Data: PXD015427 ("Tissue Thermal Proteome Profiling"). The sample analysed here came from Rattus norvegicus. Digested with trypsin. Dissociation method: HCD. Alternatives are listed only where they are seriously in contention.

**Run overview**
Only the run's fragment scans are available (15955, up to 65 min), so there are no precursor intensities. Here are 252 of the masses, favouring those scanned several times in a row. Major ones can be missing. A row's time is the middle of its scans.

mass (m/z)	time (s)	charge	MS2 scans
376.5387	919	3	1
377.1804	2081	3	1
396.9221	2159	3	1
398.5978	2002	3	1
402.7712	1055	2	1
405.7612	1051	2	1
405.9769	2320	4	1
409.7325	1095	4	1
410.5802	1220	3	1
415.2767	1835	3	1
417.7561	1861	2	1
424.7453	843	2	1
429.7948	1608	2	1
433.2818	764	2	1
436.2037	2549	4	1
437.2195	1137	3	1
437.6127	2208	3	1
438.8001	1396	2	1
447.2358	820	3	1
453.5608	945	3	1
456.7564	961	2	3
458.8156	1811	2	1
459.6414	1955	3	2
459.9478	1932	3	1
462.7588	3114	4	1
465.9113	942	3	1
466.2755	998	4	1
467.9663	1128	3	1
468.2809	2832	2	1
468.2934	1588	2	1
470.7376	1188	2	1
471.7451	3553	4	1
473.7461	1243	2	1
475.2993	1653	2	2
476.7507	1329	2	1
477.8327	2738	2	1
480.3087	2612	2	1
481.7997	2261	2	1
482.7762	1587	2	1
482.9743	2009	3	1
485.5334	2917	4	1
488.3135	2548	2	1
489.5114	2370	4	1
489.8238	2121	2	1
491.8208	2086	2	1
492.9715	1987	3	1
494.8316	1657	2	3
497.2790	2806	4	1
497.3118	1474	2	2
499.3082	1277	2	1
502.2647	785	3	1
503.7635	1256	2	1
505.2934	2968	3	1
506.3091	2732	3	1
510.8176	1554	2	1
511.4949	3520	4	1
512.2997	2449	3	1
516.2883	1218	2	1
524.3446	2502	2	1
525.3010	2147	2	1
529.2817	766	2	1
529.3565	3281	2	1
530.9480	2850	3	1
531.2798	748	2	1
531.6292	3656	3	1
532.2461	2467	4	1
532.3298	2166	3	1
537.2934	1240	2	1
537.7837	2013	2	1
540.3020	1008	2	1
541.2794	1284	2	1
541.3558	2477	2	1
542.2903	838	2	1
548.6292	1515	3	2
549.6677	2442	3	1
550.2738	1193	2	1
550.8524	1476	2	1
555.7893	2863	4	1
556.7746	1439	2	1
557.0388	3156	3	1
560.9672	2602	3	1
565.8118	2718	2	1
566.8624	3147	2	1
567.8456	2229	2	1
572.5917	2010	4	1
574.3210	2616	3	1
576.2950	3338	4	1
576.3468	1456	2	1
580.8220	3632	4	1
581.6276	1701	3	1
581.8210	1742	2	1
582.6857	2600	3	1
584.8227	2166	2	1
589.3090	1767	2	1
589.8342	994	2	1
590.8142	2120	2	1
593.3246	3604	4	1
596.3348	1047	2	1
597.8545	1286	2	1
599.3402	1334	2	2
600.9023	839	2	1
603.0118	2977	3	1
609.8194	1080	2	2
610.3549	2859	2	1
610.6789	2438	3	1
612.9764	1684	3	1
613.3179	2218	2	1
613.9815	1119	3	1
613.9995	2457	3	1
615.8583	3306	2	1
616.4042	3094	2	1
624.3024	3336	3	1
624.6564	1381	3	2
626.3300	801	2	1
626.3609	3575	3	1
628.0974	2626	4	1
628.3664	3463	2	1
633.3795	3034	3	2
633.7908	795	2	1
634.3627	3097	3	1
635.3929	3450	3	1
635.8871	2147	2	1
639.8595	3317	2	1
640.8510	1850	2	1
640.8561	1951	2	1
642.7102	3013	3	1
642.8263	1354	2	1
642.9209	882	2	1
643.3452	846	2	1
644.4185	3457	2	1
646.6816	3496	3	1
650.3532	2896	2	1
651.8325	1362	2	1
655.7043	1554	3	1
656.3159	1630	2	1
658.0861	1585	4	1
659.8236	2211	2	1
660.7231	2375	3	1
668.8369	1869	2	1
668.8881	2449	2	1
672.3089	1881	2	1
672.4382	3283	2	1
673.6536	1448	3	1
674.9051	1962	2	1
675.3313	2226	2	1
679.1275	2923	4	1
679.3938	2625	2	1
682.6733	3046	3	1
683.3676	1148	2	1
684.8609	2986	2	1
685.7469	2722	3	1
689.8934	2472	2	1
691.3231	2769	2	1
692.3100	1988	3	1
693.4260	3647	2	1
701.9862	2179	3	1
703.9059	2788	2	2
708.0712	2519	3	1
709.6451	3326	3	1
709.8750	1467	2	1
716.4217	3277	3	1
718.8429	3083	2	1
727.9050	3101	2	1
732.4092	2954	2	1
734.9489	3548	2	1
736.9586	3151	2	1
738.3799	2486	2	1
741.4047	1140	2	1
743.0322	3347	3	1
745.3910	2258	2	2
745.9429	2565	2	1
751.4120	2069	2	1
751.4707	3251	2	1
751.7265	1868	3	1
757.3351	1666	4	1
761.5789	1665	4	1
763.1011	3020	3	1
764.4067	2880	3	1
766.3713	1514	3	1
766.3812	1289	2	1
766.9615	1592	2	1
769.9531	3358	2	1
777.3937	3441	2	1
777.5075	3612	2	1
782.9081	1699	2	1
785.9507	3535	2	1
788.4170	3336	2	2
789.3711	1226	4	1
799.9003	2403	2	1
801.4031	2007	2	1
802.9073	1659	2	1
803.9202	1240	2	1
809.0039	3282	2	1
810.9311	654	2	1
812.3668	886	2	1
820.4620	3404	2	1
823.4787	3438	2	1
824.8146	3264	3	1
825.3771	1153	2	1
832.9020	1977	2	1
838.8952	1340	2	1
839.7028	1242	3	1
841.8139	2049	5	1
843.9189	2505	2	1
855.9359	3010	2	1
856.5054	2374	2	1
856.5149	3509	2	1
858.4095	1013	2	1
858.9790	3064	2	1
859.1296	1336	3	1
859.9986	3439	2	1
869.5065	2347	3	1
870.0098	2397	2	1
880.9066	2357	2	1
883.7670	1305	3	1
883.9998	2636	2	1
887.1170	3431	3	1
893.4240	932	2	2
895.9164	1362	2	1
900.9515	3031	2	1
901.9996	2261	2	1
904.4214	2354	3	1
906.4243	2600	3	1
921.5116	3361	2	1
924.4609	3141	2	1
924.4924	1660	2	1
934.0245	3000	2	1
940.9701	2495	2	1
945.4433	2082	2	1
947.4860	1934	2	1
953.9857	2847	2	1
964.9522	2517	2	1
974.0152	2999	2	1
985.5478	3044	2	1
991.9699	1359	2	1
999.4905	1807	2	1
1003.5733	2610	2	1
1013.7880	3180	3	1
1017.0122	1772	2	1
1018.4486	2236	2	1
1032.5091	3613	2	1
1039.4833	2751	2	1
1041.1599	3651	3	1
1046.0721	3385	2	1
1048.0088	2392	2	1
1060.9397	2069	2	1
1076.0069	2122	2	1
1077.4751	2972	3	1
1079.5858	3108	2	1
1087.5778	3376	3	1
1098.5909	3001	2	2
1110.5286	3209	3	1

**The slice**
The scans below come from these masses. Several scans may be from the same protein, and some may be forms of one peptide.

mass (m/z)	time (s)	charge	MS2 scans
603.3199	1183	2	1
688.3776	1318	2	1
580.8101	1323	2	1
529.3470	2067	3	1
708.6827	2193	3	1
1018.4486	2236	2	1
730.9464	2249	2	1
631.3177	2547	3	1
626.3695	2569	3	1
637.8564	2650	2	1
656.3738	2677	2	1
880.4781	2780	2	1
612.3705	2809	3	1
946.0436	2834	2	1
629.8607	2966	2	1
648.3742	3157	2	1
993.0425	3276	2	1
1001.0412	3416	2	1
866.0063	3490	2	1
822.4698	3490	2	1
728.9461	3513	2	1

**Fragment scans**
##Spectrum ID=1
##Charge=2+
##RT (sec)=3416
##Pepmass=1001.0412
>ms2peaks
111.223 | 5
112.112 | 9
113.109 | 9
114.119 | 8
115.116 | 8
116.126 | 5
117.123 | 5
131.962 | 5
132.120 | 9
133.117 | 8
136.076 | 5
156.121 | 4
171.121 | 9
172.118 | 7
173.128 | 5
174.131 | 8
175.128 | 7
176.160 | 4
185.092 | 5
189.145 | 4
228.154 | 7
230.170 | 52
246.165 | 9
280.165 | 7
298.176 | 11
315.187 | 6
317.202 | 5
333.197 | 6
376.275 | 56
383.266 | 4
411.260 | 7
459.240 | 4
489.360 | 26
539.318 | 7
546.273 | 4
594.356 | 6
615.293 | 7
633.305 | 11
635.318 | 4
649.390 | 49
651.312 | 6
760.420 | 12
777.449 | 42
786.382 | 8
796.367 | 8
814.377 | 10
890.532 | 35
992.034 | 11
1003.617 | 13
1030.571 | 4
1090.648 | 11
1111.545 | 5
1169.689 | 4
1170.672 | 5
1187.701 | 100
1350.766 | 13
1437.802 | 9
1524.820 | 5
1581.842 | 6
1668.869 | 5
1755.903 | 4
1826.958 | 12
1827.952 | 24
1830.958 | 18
Labelled peaks: none
Ranking: not identified

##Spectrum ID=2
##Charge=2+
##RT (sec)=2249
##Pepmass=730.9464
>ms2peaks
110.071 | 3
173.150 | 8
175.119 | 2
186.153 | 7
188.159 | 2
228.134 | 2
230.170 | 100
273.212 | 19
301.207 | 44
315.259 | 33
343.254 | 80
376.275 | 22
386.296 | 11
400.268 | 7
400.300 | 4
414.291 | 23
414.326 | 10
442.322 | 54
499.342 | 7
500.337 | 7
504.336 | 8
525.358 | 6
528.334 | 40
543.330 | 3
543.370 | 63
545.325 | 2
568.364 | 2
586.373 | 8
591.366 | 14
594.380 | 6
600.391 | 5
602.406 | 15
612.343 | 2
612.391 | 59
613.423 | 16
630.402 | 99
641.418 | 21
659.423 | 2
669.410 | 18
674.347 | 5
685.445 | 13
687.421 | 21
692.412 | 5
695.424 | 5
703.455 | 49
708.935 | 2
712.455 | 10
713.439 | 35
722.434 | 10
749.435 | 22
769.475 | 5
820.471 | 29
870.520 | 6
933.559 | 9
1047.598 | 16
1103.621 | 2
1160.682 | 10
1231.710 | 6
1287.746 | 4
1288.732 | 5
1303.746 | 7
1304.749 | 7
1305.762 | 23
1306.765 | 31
Labelled peaks: y1 +K[TMT6plex] 376.275 | y2 +Q 504.336 | y3 +S 591.366 | y4 +T 692.412 | y5 +G 749.435 | y6 +A 820.471 | y7 +I 933.559 | y8 +N 1047.598 | y9 +I 1160.682 | b1 +[TMT6plex]-A 301.207 | b2 +I 414.291 | b3 +N 528.334 | b4 +I 641.418 | b5 +A 712.455 | b6 +G 769.475 | b7 +T 870.520 | b5-NH3 695.424 | a1 273.212 | a2 386.296 | a3 500.337 | a4 613.423 | precursor-NH3(2+) 722.434 | cleaved tag 230.170
Ranking:
1. [TMT6plex]-AINIAGTSQK[TMT6plex] (99%)
Source protein: Hemicentin 1 (Hmcn1, F1M4Q3)

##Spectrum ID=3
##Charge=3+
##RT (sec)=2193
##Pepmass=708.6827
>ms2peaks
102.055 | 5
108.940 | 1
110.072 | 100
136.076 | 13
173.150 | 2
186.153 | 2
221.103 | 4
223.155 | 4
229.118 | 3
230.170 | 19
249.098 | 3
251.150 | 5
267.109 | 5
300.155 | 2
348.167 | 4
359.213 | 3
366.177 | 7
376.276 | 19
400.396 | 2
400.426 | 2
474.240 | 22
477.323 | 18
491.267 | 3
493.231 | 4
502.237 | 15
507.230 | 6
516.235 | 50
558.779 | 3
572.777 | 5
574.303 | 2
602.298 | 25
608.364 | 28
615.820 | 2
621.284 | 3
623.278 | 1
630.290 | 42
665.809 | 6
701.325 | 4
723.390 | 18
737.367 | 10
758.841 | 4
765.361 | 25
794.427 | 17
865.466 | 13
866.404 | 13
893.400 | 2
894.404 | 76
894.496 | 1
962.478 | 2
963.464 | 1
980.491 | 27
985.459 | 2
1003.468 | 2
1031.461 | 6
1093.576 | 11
Labelled peaks: y1 +K[TMT6plex] 376.276 | y2 +T 477.323 | y3 +M 608.364 | y4 +D 723.390 | y5 +A 794.427 | y6 +A 865.466 | y7 +D 980.491 | y8 +L 1093.576 | y9(2+) +H 615.820 | b1 +[TMT6plex]-E 359.213 | b2 +D 474.240 | b3 +Q 602.298 | b4 +Y 765.361 | b5 +E 894.404 | b6 +H 1031.461 | b6(2+) 516.235 | b7(2+) +L 572.777 | b8(2+) +D 630.290 | b9(2+) +A 665.809 | b10(2+) +A 701.325 | b11(2+) +D 758.841 | y7-H2O 962.478 | y7-NH3 963.464 | b6-H2O(2+) 507.230 | b8-H2O(2+) 621.284 | a3 574.303 | a4 737.367 | a5 866.404 | a6 1003.468 | int. HL-CO 223.155 | int. LD 229.118 | int. EH-H2O 249.098 | int. HL 251.150 | int. EH 267.109 | int. LDA 300.155 | int. HLD 366.177 | immonium E 102.055 | immonium H 110.072 | immonium Y 136.076 | cleaved tag 230.170
Ranking:
1. [TMT6plex]-EDQYEHLDAADMTK[TMT6plex] (99%)
Source protein: Heat shock 70 kDa protein 4 (Hspa4, O88600)

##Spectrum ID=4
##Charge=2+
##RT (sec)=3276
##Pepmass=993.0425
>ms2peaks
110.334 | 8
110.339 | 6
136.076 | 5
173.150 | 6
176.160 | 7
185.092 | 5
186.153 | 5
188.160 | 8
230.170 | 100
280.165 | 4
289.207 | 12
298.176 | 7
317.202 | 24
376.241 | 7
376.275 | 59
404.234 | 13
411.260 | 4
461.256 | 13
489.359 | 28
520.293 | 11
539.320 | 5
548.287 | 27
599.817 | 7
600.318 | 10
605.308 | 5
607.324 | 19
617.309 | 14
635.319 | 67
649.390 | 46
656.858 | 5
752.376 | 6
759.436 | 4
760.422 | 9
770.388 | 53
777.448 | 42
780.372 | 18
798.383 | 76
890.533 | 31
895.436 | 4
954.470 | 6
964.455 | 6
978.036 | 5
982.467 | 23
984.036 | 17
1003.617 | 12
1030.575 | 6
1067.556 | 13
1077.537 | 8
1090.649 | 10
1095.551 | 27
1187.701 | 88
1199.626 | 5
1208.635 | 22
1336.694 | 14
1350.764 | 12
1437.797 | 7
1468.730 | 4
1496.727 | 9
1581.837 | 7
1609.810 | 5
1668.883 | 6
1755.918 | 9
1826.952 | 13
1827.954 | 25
Labelled peaks: y1 +K[TMT6plex] 376.275 | y2 +L 489.359 | y3 +C[Carbamidomethyl] 649.390 | y4 +Q 777.448 | y5 +L 890.533 | y6 +L 1003.617 | y7 +S 1090.649 | y8 +P 1187.701 | y9 +Y 1350.764 | y10 +S 1437.797 | y12 +GS 1581.837 | y13 +S 1668.883 | b1 +[TMT6plex]-S 317.202 | b2 +S 404.234 | b3 +G 461.256 | b4 +S 548.287 | b5 +S 635.319 | b6 +Y 798.383 | b7 +P 895.436 | b8 +S 982.467 | b9 +L 1095.551 | b10 +L 1208.635 | b11 +Q 1336.694 | b12 +C[Carbamidomethyl] 1496.727 | b13 +L 1609.810 | y4-H2O 759.436 | y4-NH3 760.422 | b5-H2O 617.309 | b6-H2O 780.372 | b8-H2O 964.455 | b9-H2O 1077.537 | a1 289.207 | a2 376.241 | a4 520.293 | a5 607.324 | a6 770.388 | a8 954.470 | a9 1067.556 | a12 1468.730 | precursor-H2O(2+) 984.036 | int. PS 185.092 | int. PSL-H2O 280.165 | int. PSL 298.176 | int. PSLL 411.260 | int. PSLLQ 539.320 | immonium Y 136.076 | cleaved tag 230.170
Ranking:
1. [TMT6plex]-SSGSSYPSLLQC[Carbamidomethyl]LK[TMT6plex] (99%)
Source protein: Trypsin (P00761, Sus scrofa), a common contaminant

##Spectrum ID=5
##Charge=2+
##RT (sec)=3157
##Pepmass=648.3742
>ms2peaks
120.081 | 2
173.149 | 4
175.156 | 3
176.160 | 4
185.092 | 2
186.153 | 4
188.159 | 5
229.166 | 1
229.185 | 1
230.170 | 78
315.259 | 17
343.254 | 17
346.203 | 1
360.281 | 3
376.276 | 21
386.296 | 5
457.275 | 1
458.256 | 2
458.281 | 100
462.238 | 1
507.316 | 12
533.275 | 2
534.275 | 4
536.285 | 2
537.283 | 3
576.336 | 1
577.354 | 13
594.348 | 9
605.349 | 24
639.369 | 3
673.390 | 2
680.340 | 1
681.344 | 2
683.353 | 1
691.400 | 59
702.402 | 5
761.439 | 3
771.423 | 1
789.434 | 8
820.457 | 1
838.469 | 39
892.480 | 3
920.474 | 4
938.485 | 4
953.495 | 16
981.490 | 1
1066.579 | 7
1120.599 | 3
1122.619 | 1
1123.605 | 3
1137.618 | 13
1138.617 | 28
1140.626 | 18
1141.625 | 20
Labelled peaks: y1 +K[TMT6plex] 376.276 | y2 +M 507.316 | y3 +S 594.348 | y4 +P 691.400 | y4(2+) 346.203 | y5 +F 838.469 | y6 +D 953.495 | b1 +[TMT6plex]-L 343.254 | b2 +D 458.281 | b3 +F 605.349 | b4 +P 702.402 | b5 +S 789.434 | b6 +M 920.474 | y3-H2O 576.336 | y4-H2O 673.390 | y5-H2O 820.457 | b5-H2O 771.423 | a1 315.259 | a3 577.354 | a5 761.439 | a6 892.480 | precursor-H2O(2+) 639.369 | int. PS 185.092 | immonium F 120.081 | cleaved tag 230.170
Ranking:
1. [TMT6plex]-LDFPSMK[TMT6plex] (99%)
Source protein: Lactoylglutathione lyase (Glo1, Q6P7Q4)

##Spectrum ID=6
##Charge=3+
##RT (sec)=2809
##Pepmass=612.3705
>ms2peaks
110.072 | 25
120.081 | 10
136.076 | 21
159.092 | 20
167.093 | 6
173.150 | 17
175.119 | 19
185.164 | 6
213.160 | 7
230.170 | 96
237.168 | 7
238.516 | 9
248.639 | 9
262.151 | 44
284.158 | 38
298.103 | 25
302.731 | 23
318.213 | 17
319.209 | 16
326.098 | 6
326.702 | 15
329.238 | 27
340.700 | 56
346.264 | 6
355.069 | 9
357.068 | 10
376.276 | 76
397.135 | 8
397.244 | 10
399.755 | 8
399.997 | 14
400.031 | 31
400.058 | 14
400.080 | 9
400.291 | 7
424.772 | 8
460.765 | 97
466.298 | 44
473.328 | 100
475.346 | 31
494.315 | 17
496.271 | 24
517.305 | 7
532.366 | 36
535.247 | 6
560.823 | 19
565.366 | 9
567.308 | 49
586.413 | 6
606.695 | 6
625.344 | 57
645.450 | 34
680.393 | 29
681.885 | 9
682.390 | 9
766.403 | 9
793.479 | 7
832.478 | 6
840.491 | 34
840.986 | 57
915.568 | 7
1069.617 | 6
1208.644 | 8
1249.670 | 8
Labelled peaks: y1 +K[TMT6plex] 376.276 | y2 +P 473.328 | y2(2+) 237.168 | y3 +L 586.413 | y6 +LSE 915.568 | b3(2+) +[TMT6plex]-K[TMT6plex]W[Dioxidation]D 460.765 | b4(2+) +L 517.305 | b5(2+) +S 560.823 | b6 +E 1249.670 | b6(2+) 625.344 | b7(2+) +L 681.885 | precursor-NH3(3+) 606.695 | immonium W 159.092 | cleaved tag 230.170 | b7(2+) 13C 682.390
Ranking:
1. [TMT6plex]-K[TMT6plex]W[Dioxidation]DLSELPK[TMT6plex] (90%)
Source protein: RNA helicase (Ddx17, A6HSS3)

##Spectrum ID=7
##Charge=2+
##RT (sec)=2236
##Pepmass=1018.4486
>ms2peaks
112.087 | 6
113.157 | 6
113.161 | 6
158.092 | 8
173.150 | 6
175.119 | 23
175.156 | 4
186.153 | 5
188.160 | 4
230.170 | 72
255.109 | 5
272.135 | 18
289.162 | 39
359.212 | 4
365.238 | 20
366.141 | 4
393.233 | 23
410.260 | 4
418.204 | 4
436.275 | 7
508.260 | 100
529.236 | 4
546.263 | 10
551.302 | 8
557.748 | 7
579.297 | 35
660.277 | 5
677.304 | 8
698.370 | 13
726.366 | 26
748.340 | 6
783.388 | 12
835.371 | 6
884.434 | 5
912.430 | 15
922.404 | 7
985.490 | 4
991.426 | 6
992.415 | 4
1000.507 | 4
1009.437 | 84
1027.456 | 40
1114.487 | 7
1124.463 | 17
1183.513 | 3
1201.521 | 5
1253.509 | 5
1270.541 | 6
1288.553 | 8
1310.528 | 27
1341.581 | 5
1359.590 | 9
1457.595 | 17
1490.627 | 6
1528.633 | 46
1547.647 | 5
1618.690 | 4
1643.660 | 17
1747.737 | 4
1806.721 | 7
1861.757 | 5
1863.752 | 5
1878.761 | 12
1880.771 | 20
Labelled peaks: y1 +R 175.119 | y2 +N 289.162 | y3 +E 418.204 | y5 +GA 546.263 | y6 +M 677.304 | y7 +A 748.340 | y8 +S 835.371 | y9 +S 922.404 | y10 +S 1009.437 | y11 +D 1124.463 | y12 +E 1253.509 | y13 +G 1310.528 | y14 +F 1457.595 | y15 +A 1528.633 | y16 +D 1643.660 | b1 +[TMT6plex]-Y 393.233 | b2 +D 508.260 | b3 +A 579.297 | b4 +F 726.366 | b5 +G 783.388 | b6 +E 912.430 | b7 +D 1027.456 | b8 +S 1114.487 | b9 +S 1201.521 | b10 +S 1288.553 | b11 +A 1359.590 | b12 +M 1490.627 | b13 +G 1547.647 | b14 +A 1618.690 | b15 +E 1747.737 | y1-NH3 158.092 | y2-NH3 272.135 | y5-NH3 529.236 | y6-NH3 660.277 | y10-H2O 991.426 | y10-NH3 992.415 | b9-H2O 1183.513 | b10-H2O 1270.541 | b11-H2O 1341.581 | a1 365.238 | a3 551.302 | a4 698.370 | a6 884.434 | immonium R-NH3 112.087 | cleaved tag 230.170
Ranking:
1. [TMT6plex]-YDAFGEDSSSAMGAENR (99%)
Source protein: Nucleolar protein 58 (Nop58, Q9QZ86)

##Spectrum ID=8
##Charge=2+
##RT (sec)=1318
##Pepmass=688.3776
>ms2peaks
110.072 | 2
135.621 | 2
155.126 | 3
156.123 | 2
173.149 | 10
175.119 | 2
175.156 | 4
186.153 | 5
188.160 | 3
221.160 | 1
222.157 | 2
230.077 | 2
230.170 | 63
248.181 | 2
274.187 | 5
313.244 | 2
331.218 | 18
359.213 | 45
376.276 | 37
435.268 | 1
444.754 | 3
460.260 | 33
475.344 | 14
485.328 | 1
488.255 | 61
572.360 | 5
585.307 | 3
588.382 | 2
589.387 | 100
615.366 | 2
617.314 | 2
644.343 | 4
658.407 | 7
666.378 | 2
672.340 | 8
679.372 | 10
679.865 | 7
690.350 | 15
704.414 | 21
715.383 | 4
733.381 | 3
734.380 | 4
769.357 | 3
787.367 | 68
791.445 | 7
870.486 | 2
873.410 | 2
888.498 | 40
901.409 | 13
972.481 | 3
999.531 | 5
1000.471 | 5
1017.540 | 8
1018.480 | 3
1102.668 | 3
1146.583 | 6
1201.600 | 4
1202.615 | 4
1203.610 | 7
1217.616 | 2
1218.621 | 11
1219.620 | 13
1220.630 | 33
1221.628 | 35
Labelled peaks: y1 +K[TMT6plex] 376.276 | y2 +V 475.344 | y3 +N 589.387 | y4 +N[Deamidated] 704.414 | y5 +S 791.445 | y6 +P 888.498 | y6(2+) 444.754 | y7 +E 1017.540 | b1 +[TMT6plex]-E 359.213 | b2 +E 488.255 | b3 +P 585.307 | b4 +S 672.340 | b5 +N[Deamidated] 787.367 | b6 +N 901.409 | b7 +V 1000.471 | y3-NH3 572.360 | y6-H2O 870.486 | y7-H2O 999.531 | b5-H2O 769.357 | a1 331.218 | a2 460.260 | a4 644.343 | a6 873.410 | a7 972.481 | precursor-H2O(2+) 679.372 | precursor-NH3(2+) 679.865 | int. N[Deamidated]N 230.077 | cleaved tag 230.170
Ranking:
1. [TMT6plex]-EEPSN[Deamidated]NVK[TMT6plex] (99%)
Source protein: Importin subunit beta-1 (Kpnb1, P52296)

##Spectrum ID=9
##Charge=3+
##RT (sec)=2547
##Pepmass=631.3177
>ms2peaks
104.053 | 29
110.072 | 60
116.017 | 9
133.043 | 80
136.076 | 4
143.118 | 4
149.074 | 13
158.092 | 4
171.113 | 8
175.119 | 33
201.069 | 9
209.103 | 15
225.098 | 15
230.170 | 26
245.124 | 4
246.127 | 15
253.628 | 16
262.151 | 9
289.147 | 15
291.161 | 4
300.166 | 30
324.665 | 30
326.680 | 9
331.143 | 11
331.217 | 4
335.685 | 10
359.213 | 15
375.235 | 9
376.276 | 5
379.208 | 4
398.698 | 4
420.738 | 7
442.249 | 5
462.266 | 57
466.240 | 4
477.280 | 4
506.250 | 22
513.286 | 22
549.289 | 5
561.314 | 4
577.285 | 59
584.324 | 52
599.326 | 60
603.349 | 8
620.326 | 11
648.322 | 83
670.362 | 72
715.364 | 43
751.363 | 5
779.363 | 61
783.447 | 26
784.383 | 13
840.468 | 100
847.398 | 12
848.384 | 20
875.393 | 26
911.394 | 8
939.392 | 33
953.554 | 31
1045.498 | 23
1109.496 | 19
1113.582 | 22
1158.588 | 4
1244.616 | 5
Labelled peaks: y1 +R 175.119 | y2 +S 262.151 | y3 +L 375.235 | y4 +S 462.266 | y5 +H 599.326 | y5(2+) 300.166 | y6 +A 670.362 | y6(2+) 335.685 | y7 +L 783.447 | y8 +G 840.468 | y8(2+) 420.738 | y9 +L 953.554 | y9(2+) 477.280 | y10 +C[Carbamidomethyl] 1113.582 | y11 +M 1244.616 | b1 +[TMT6plex]-E 359.213 | b2 +M[Oxidation] 506.250 | b3 +A 577.285 | b4 +A 648.322 | b5 +M 779.363 | b6 +C[Carbamidomethyl] 939.392 | b8 +LG 1109.496 | y1-NH3 158.092 | y2-NH3 245.124 | y5-H2O(2+) 291.161 | y6-H2O(2+) 326.680 | b2-CH4SO 442.249 | b3-CH4SO 513.286 | b4-CH4SO 584.324 | b5-CH4SO 715.364 | b6-CH4SO 875.393 | b8-CH4SO 1045.498 | b9-CH4SO 1158.588 | a1 331.217 | a3 549.289 | a4 620.326 | a5 751.363 | a6 911.394 | int. LG-CO 143.118 | int. LG 171.113 | int. AH 209.103 | int. HS 225.098 | int. C[Carbamidomethyl]LG 331.143 | int. GLAH 379.208 | immonium M 104.053 | immonium H 110.072 | immonium C(cam) 133.043 | cleaved tag 230.170
Ranking:
1. [TMT6plex]-EM[Oxidation]AAMC[Carbamidomethyl]LGLAHSLSR (99%)
Source protein: Nucleolar protein 58 (Nop58, Q9QZ86)

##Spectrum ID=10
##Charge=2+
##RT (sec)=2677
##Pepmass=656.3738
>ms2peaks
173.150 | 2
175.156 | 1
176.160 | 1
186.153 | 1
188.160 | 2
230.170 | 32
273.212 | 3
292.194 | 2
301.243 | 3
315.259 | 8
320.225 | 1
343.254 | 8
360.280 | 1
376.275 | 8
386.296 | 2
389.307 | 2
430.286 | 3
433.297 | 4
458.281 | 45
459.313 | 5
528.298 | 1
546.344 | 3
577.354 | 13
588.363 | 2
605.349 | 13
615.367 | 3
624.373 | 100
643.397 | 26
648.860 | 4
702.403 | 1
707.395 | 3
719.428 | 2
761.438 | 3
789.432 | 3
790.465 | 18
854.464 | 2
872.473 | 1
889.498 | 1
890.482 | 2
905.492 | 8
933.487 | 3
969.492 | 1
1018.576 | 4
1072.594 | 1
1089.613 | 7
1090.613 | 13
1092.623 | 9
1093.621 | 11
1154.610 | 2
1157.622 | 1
Relative to scan 5, this peptide measures about 16.00 Da heavier. Shared peaks include that scan's b1, b2, b3, b4, b5 and y1. Moved by the same mass: scan 5's y4 to 707.395, y5 to 854.464, y6 to 969.492.
Labelled peaks: y1 +K[TMT6plex] 376.275 | y4 +PSM[Oxidation] 707.395 | y5 +F 854.464 | y6 +D 969.492 | b1 +[TMT6plex]-L 343.254 | b2 +D 458.281 | b3 +F 605.349 | b4 +P 702.403 | b5 +S 789.432 | y2-CH4SO 459.313 | y3-CH4SO 546.344 | y4-CH4SO 643.397 | y5-CH4SO 790.465 | y6-CH4SO 905.492 | b6-CH4SO 872.473 | a1 315.259 | a2 430.286 | a3 577.354 | a5 761.438 | precursor-CH4SO(2+) 624.373 | cleaved tag 230.170
Ranking:
1. [TMT6plex]-LDFPSM[Oxidation]K[TMT6plex] (99%)
Source protein: Lactoylglutathione lyase (Glo1, Q6P7Q4)

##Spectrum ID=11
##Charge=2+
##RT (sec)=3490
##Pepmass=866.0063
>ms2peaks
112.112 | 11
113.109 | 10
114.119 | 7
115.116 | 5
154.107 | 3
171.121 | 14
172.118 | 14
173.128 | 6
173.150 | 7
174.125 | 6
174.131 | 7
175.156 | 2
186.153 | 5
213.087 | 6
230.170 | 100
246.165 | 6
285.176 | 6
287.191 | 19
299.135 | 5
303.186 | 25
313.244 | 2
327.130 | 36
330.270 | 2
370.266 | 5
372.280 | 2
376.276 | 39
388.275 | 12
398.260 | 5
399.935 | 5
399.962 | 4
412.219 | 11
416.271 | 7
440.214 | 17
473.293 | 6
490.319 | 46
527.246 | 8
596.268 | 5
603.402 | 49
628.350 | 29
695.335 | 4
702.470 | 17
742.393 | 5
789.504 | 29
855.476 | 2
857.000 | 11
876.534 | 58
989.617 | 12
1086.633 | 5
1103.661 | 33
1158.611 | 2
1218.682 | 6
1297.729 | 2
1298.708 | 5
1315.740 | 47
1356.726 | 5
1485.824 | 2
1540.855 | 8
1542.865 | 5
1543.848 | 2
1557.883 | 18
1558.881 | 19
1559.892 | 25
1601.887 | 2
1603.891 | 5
Labelled peaks: none
Ranking: none found

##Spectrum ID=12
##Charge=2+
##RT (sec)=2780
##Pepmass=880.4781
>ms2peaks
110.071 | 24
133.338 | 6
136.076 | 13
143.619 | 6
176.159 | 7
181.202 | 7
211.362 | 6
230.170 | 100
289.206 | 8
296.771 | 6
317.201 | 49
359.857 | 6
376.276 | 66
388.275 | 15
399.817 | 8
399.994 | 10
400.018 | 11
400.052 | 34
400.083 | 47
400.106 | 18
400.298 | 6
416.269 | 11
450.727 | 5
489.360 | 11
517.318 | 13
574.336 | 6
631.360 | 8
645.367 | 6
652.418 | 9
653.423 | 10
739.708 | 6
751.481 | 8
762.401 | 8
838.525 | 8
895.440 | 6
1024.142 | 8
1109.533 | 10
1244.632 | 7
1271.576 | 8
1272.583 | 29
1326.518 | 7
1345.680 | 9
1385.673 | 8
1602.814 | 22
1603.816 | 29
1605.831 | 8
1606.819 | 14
Labelled peaks: y1 +K[TMT6plex] 376.276 | y2 +L 489.360 | y3 +Y 652.418 | y4 +V 751.481 | y5 +S 838.525 | b1 +[TMT6plex]-S 317.201 | b2 +V 416.269 | b3 +T 517.318 | b4 +G 574.336 | b5 +G 631.360 | b6 +M 762.401 | a1 289.206 | a2 388.275 | immonium Y 136.076 | cleaved tag 230.170
Ranking:
1. [TMT6plex]-SVTGGMC[Carbamidomethyl]SVYLK[TMT6plex] (99%)
Source protein: Transcription elongation factor SPT5 (Supt5h, A0A8I5ZR84)

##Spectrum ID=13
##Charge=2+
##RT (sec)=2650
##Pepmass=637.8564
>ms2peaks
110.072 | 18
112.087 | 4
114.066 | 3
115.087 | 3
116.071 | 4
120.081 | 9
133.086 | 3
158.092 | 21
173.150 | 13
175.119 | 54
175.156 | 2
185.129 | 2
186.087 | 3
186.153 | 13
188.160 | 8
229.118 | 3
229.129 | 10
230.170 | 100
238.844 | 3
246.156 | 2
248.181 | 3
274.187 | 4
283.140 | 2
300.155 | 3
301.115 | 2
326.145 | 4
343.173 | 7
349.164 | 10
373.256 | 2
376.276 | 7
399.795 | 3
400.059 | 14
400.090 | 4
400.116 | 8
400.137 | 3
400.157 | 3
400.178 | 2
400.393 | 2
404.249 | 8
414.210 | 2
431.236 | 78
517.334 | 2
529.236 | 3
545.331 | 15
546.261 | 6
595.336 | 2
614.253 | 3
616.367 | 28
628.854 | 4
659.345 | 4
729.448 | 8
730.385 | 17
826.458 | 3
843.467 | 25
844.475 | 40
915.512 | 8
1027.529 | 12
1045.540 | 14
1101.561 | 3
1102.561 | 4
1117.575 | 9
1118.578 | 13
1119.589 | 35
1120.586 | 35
Labelled peaks: y1 +R 175.119 | y2 +A 246.156 | y4 +AN 431.236 | y5 +D 546.261 | y6 +I 659.345 | y7 +A 730.385 | y8 +L 843.467 | b2 +[TMT6plex]-W[Oxidation]L 545.331 | b3 +A 616.367 | b4 +I 729.448 | b5 +D 844.475 | b6 +A 915.512 | y1-NH3 158.092 | y2-NH3 229.129 | y3-NH3 343.173 | y4-NH3 414.210 | y5-NH3 529.236 | b5-H2O 826.458 | a1 404.249 | a2 517.334 | precursor-H2O(2+) 628.854 | int. LA 185.129 | int. AN 186.087 | int. ID 229.118 | int. AID 300.155 | int. DAN 301.115 | immonium R-NH3 112.087 | cleaved tag 230.170
Ranking:
1. [TMT6plex]-W[Oxidation]LAIDANAR (90%)
Source protein: Importin subunit beta-1 (Kpnb1, P52296)

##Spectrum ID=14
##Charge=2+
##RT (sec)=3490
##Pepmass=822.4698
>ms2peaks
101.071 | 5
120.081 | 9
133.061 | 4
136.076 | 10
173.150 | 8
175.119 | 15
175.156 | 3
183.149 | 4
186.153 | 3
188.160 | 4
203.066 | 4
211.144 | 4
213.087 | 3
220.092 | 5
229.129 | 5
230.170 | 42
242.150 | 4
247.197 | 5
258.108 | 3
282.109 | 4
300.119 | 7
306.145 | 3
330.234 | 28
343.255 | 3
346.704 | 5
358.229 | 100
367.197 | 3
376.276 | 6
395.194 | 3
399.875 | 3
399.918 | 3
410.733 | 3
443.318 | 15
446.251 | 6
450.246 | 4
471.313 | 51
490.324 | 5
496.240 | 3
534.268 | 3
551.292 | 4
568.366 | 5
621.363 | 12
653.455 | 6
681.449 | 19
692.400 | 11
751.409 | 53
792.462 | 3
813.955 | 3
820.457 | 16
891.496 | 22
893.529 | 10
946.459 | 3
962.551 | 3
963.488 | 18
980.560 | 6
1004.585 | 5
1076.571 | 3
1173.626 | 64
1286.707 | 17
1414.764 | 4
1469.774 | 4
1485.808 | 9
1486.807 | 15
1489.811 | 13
Labelled peaks: y1 +R 175.119 | y4 +GFA 450.246 | y5 +T 551.292 | y7 +SI 751.409 | y9 +PD 963.488 | y10 +L 1076.571 | y11 +P 1173.626 | y12 +L 1286.707 | b1 +[TMT6plex]-Q 358.229 | b2 +L 471.313 | b3 +P 568.366 | b4 +L 681.449 | b6 +PD 893.529 | b7 +S 980.560 | y2-NH3 229.129 | y5-NH3 534.268 | y9-NH3 946.459 | b7-H2O 962.551 | a1 330.234 | a2 443.318 | a4 653.455 | precursor-NH3(2+) 813.955 | int. LP-CO 183.149 | int. DS 203.066 | int. LP 211.144 | int. PD 213.087 | int. PDS-H2O 282.109 | int. PDS 300.119 | int. TGF 306.145 | immonium Q 101.071 | immonium F 120.081 | cleaved tag 230.170
Ranking:
1. [TMT6plex]-QLPLPDSITGFAR (99%)
Source protein: CDGSH iron-sulfur domain-containing protein 2 (Cisd2, A0ABK0LB68)

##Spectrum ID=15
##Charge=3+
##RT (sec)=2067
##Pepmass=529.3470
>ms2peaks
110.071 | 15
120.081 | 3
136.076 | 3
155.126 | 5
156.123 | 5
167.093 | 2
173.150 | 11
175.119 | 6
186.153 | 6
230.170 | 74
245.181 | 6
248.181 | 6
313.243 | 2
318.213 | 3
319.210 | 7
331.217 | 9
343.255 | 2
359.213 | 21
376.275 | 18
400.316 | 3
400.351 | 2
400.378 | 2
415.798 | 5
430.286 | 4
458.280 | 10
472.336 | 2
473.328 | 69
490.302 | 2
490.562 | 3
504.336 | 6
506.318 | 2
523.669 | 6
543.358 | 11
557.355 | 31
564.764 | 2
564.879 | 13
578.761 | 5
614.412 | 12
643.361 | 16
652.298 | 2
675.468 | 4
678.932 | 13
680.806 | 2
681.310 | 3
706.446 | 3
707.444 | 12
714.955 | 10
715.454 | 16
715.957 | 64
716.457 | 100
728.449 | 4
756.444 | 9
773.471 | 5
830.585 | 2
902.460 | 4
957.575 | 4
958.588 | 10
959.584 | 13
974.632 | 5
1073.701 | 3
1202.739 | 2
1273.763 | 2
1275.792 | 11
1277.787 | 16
Labelled peaks: y1 +K[TMT6plex] 376.275 | y2 +P 473.328 | y3 +K[TMT6plex] 830.585 | y3(2+) 415.798 | y4(2+) +L 472.336 | y6(2+) +AN 564.879 | y7(2+) +V 614.412 | b1 +[TMT6plex]-E 359.213 | b2 +V 458.280 | b4 +AN 643.361 | b5 +L 756.444 | b6(2+) +K[TMT6plex] 557.355 | a1 331.217 | a2 430.286 | a5 728.449 | precursor-NH3(3+) 523.669 | cleaved tag 230.170
Ranking:
1. [TMT6plex]-EVANLK[TMT6plex]PK[TMT6plex] (99%)
Source protein: Transcription elongation factor SPT5 (Supt5h, A0A8I5ZR84)

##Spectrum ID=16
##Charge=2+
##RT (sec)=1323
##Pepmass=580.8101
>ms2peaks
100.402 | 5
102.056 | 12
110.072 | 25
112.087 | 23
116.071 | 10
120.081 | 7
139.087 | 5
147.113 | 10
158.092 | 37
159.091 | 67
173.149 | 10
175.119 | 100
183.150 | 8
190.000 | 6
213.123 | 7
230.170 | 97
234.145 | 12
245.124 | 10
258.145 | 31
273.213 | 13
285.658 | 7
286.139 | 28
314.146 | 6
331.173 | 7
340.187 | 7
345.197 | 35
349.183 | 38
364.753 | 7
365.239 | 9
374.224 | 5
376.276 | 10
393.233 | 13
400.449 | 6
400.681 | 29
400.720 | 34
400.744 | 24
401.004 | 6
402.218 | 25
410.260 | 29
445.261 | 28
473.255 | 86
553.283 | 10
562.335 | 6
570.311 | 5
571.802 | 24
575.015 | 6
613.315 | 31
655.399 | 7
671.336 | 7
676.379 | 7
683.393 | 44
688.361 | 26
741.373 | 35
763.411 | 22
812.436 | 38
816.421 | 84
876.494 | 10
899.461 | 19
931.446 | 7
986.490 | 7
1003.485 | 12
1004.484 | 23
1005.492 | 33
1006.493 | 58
Labelled peaks: y1 +R 175.119 | y3 +SS 349.183 | y6 +PLE 688.361 | y8 +GA 816.421 | b1 +[TMT6plex]-D 345.197 | b2 +G 402.218 | b3 +A 473.255 | b4 +P 570.311 | b5 +L 683.393 | b6 +E 812.436 | b7 +S 899.461 | y1-NH3 158.092 | y2-NH3 245.124 | y3-H2O 331.173 | y6-NH3 671.336 | a2 374.224 | a3 445.261 | a5 655.399 | precursor-H2O(2+) 571.802 | int. PLE 340.187 | immonium E 102.056 | immonium R-NH3 112.087 | cleaved tag 230.170
Ranking:
1. [TMT6plex]-DGAPLESSR (99%)
Source protein: Hemicentin 1 (Hmcn1, F1M4Q3)

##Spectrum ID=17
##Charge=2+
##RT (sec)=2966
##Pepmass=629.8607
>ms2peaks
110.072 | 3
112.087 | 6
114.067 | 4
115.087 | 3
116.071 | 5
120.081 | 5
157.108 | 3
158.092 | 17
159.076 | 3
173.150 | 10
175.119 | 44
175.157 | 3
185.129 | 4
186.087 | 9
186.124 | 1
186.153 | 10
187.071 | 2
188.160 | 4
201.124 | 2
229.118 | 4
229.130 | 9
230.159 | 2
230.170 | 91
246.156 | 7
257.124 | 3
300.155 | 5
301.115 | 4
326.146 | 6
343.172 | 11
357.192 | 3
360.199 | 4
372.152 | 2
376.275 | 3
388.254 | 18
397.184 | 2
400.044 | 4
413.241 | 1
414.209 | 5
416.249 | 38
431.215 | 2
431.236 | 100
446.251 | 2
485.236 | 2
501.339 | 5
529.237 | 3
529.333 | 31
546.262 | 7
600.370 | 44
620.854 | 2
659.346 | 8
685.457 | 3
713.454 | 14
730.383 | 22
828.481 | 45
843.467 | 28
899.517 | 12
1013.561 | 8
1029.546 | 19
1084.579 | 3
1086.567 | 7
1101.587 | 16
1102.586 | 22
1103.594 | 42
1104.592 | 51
Compared with scan 13, this peptide measures about 15.99 Da lighter. Shared peaks include that scan's y1, y2, y4, y5, y6, y7 and y8. Moved by the same mass: that scan's b2 to 529.333, b3 to 600.370, b4 to 713.454, b5 to 828.481, b6 to 899.517.
Labelled peaks: y1 +R 175.119 | y2 +A 246.156 | y3 +N 360.199 | y4 +A 431.236 | y5 +D 546.262 | y6 +I 659.346 | y7 +A 730.383 | y8 +L 843.467 | b1 +[TMT6plex]-W 416.249 | b2 +L 529.333 | b3 +A 600.370 | b4 +I 713.454 | b5 +D 828.481 | b6 +A 899.517 | b7 +N 1013.561 | y1-H2O 157.108 | y1-NH3 158.092 | y2-NH3 229.130 | y3-NH3 343.172 | y4-NH3 414.209 | y5-NH3 529.237 | a1 388.254 | a2 501.339 | a4 685.457 | precursor-H2O(2+) 620.854 | int. DA-CO 159.076 | int. LA 185.129 | int. AN 186.087 | int. DA 187.071 | int. ID-CO 201.124 | int. ID 229.118 | int. ANA 257.124 | int. AID 300.155 | int. DAN 301.115 | int. DANA 372.152 | int. LAID 413.241 | immonium R-NH3 112.087 | cleaved tag 230.170
Ranking:
1. [TMT6plex]-WLAIDANAR (99%)
Source protein: Importin subunit beta-1 (Kpnb1, P52296)

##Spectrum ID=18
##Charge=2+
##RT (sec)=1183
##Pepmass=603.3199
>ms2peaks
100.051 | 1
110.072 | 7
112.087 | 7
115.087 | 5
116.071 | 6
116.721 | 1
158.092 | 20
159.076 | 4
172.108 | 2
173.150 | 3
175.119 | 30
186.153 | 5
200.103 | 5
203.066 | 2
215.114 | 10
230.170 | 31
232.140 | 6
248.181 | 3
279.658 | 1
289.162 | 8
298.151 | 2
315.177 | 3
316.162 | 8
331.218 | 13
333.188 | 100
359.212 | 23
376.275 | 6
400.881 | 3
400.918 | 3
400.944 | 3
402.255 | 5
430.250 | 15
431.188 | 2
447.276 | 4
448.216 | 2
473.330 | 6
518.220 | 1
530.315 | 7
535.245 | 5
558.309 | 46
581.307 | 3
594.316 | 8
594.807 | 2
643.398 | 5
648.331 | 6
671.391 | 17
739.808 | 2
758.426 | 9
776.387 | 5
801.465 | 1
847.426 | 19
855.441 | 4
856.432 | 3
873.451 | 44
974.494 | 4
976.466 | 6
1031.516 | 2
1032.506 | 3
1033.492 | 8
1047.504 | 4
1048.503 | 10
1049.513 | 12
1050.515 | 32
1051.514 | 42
Labelled peaks: y1 +R 175.119 | y2 +G 232.140 | y3 +T 333.188 | y4 +D 448.216 | y5 +S 535.245 | y6 +I 648.331 | y7 +Q 776.387 | y8 +A 847.426 | b1 +[TMT6plex]-E 359.212 | b2 +A 430.250 | b3 +Q 558.309 | b4 +I 671.391 | b5 +S 758.426 | b6 +D 873.451 | b7 +T 974.494 | b8 +G 1031.516 | y1-NH3 158.092 | y2-NH3 215.114 | y3-H2O 315.177 | y3-NH3 316.162 | y4-NH3 431.188 | y5-NH3 518.220 | b6-H2O 855.441 | b6-NH3 856.432 | a1 331.218 | a2 402.255 | a3 530.315 | a4 643.398 | precursor-H2O(2+) 594.316 | precursor-NH3(2+) 594.807 | int. TG 159.076 | int. AQ-CO 172.108 | int. AQ 200.103 | int. SD 203.066 | immonium R-NH3 112.087 | cleaved tag 230.170
Ranking:
1. [TMT6plex]-EAQISDTGR (99%)
Source protein: Hemicentin 1 (Hmcn1, F1M4Q3)

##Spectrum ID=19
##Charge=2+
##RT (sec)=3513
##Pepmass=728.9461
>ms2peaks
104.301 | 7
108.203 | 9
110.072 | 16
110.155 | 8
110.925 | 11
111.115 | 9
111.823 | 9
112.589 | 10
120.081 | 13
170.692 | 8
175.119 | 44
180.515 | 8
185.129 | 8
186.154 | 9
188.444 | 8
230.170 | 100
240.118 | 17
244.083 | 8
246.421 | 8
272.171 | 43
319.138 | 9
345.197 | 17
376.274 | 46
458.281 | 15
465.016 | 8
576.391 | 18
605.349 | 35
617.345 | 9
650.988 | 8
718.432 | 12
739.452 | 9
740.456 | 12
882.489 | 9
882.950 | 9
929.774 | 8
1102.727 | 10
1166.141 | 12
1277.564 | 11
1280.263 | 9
Labelled peaks: y1 +K[TMT6plex] 376.274 | y3 +TV 576.391 | y4 +Y 739.452 | b1 +[TMT6plex]-D 345.197 | b2 +L 458.281 | b3 +F 605.349 | b4 +I 718.432 | immonium F 120.081 | cleaved tag 230.170
Ranking:
1. [TMT6plex]-DLFIYTVK[TMT6plex] (99%)
Source protein: Adenylate cyclase type 7 (Adcy7, F1LQT1)

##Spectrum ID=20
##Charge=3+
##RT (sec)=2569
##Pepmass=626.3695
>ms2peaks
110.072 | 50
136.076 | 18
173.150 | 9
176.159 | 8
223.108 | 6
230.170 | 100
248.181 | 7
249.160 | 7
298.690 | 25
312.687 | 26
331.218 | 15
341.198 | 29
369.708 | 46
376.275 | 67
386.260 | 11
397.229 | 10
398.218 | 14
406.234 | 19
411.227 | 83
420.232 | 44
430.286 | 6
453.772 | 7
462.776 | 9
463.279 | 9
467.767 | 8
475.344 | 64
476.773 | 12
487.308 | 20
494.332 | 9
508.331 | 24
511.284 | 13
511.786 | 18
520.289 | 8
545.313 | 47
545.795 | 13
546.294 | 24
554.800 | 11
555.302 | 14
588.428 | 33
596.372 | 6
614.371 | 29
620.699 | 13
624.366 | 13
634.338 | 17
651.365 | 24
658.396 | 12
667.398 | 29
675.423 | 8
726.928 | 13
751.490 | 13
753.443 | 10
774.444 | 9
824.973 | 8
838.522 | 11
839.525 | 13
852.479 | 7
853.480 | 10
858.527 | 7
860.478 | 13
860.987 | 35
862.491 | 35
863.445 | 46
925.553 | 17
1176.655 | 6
Labelled peaks: y1 +K[TMT6plex] 376.275 | y2 +V 475.344 | y3 +I 588.428 | y4 +Y 751.490 | y5 +S 838.522 | y6 +S 925.553 | y6(2+) 463.279 | b2 +[TMT6plex]-VG 386.260 | b3 +T 487.308 | b4 +H 624.366 | b4(2+) 312.687 | b5(2+) +G 341.198 | b6(2+) +G 369.708 | b7(2+) +T 420.232 | b8(2+) +L 476.773 | b9(2+) +S 520.289 | b7-H2O(2+) 411.227 | b8-H2O(2+) 467.767 | b9-H2O(2+) 511.284 | b10-H2O(2+) 554.800 | a4 596.372 | immonium H 110.072 | immonium Y 136.076 | cleaved tag 230.170 | b10-H2O(2+) 13C 555.302
Ranking:
1. [TMT6plex]-VGTHGGTLSSYIVK[TMT6plex] (99%)
Source protein: WD repeat-containing protein 70 (Wdr70, Q5EB92)

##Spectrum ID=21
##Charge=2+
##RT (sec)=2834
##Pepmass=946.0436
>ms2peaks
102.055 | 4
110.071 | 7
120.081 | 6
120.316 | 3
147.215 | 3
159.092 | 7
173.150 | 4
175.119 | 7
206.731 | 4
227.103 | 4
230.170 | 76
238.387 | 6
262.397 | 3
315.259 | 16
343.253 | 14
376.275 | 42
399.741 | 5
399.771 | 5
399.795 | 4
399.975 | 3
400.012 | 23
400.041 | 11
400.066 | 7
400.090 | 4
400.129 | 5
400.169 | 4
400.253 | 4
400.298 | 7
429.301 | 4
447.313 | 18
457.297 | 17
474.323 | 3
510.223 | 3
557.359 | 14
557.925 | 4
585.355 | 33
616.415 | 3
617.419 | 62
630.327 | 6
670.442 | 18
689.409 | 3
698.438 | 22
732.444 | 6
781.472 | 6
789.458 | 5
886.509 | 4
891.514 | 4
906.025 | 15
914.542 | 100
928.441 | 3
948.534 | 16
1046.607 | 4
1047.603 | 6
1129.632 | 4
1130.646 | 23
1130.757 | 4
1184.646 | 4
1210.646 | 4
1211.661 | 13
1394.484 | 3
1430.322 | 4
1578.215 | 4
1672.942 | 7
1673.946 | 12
Labelled peaks: y1 +K[TMT6plex] 376.275 | y2 +A 447.313 | y4 +GL 617.419 | y5 +N[Deamidated] 732.444 | y6 +G 789.458 | y9 +VGT 1046.607 | b1 +[TMT6plex]-L 343.253 | b2 +N 457.297 | b3 +Q 585.355 | b4 +I 698.438 | b5-CH4SO 781.472 | a1 315.259 | a2 429.301 | a3 557.359 | a4 670.442 | cleaved tag 230.170
Ranking:
1. [TMT6plex]-LNQIM[Oxidation]VGTGN[Deamidated]GLAK[TMT6plex] (99%)
Source protein: WD repeat-containing protein 70 (Wdr70, Q5EB92)

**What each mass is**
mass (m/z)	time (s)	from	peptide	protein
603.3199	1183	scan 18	[TMT6plex]-EAQISDTGR	Hmcn1
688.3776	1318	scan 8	[TMT6plex]-EEPSN[Deamidated]NVK[TMT6plex]	Kpnb1
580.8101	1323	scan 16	[TMT6plex]-DGAPLESSR	Hmcn1
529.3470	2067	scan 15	[TMT6plex]-EVANLK[TMT6plex]PK[TMT6plex]	Supt5h
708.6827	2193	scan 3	[TMT6plex]-EDQYEHLDAADMTK[TMT6plex]	Hspa4
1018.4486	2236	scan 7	[TMT6plex]-YDAFGEDSSSAMGAENR	Nop58
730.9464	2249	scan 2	[TMT6plex]-AINIAGTSQK[TMT6plex]	Hmcn1
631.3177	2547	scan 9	[TMT6plex]-EM[Oxidation]AAMC[Carbamidomethyl]LGLAHSLSR	Nop58
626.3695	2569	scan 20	[TMT6plex]-VGTHGGTLSSYIVK[TMT6plex]	Wdr70
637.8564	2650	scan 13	[TMT6plex]-W[Oxidation]LAIDANAR	Kpnb1
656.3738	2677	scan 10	[TMT6plex]-LDFPSM[Oxidation]K[TMT6plex]	Glo1
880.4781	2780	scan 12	[TMT6plex]-SVTGGMC[Carbamidomethyl]SVYLK[TMT6plex]	Supt5h
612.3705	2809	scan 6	[TMT6plex]-K[TMT6plex]W[Dioxidation]DLSELPK[TMT6plex]	Ddx17
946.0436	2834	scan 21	[TMT6plex]-LNQIM[Oxidation]VGTGN[Deamidated]GLAK[TMT6plex]	Wdr70
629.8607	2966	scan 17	[TMT6plex]-WLAIDANAR	Kpnb1
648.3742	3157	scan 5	[TMT6plex]-LDFPSMK[TMT6plex]	Glo1
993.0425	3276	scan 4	[TMT6plex]-SSGSSYPSLLQC[Carbamidomethyl]LK[TMT6plex]	Trypsin (P00761) of Sus scrofa, a contaminant
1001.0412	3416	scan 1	unknown	-
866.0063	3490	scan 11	unknown	-
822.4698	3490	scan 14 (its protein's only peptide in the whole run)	[TMT6plex]-QLPLPDSITGFAR	Cisd2 (rests on one peptide)
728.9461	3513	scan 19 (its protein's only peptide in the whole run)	[TMT6plex]-DLFIYTVK[TMT6plex]	Adcy7 (rests on one peptide)

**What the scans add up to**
- Scans 2, 16 and 18: 3 peptides of Hemicentin 1 (Hmcn1, F1M4Q3). These scans cover residues 1433-1442, 2612-2620 and 2734-2742 of its 5635 residues.
- Scans 7 and 9: 2 peptides of Nucleolar protein 58 (Nop58, Q9QZ86). These scans cover residues 134-148 and 372-388 of its 534 residues.
- Scans 8, 13 and 17: 2 peptides of Importin subunit beta-1 (Kpnb1, P52296). These scans cover residues 79-87 and 183-190 of its 875 residues.
- Scans 12 and 15: 2 peptides of Transcription elongation factor SPT5 (Supt5h, A0A8I5ZR84). These scans cover residues 268-275 and 1081-1092 of its 1163 residues.
- Scans 20 and 21: 2 peptides of WD repeat-containing protein 70 (Wdr70, Q5EB92). These scans cover residues 484-497 and 578-591 of its 655 residues.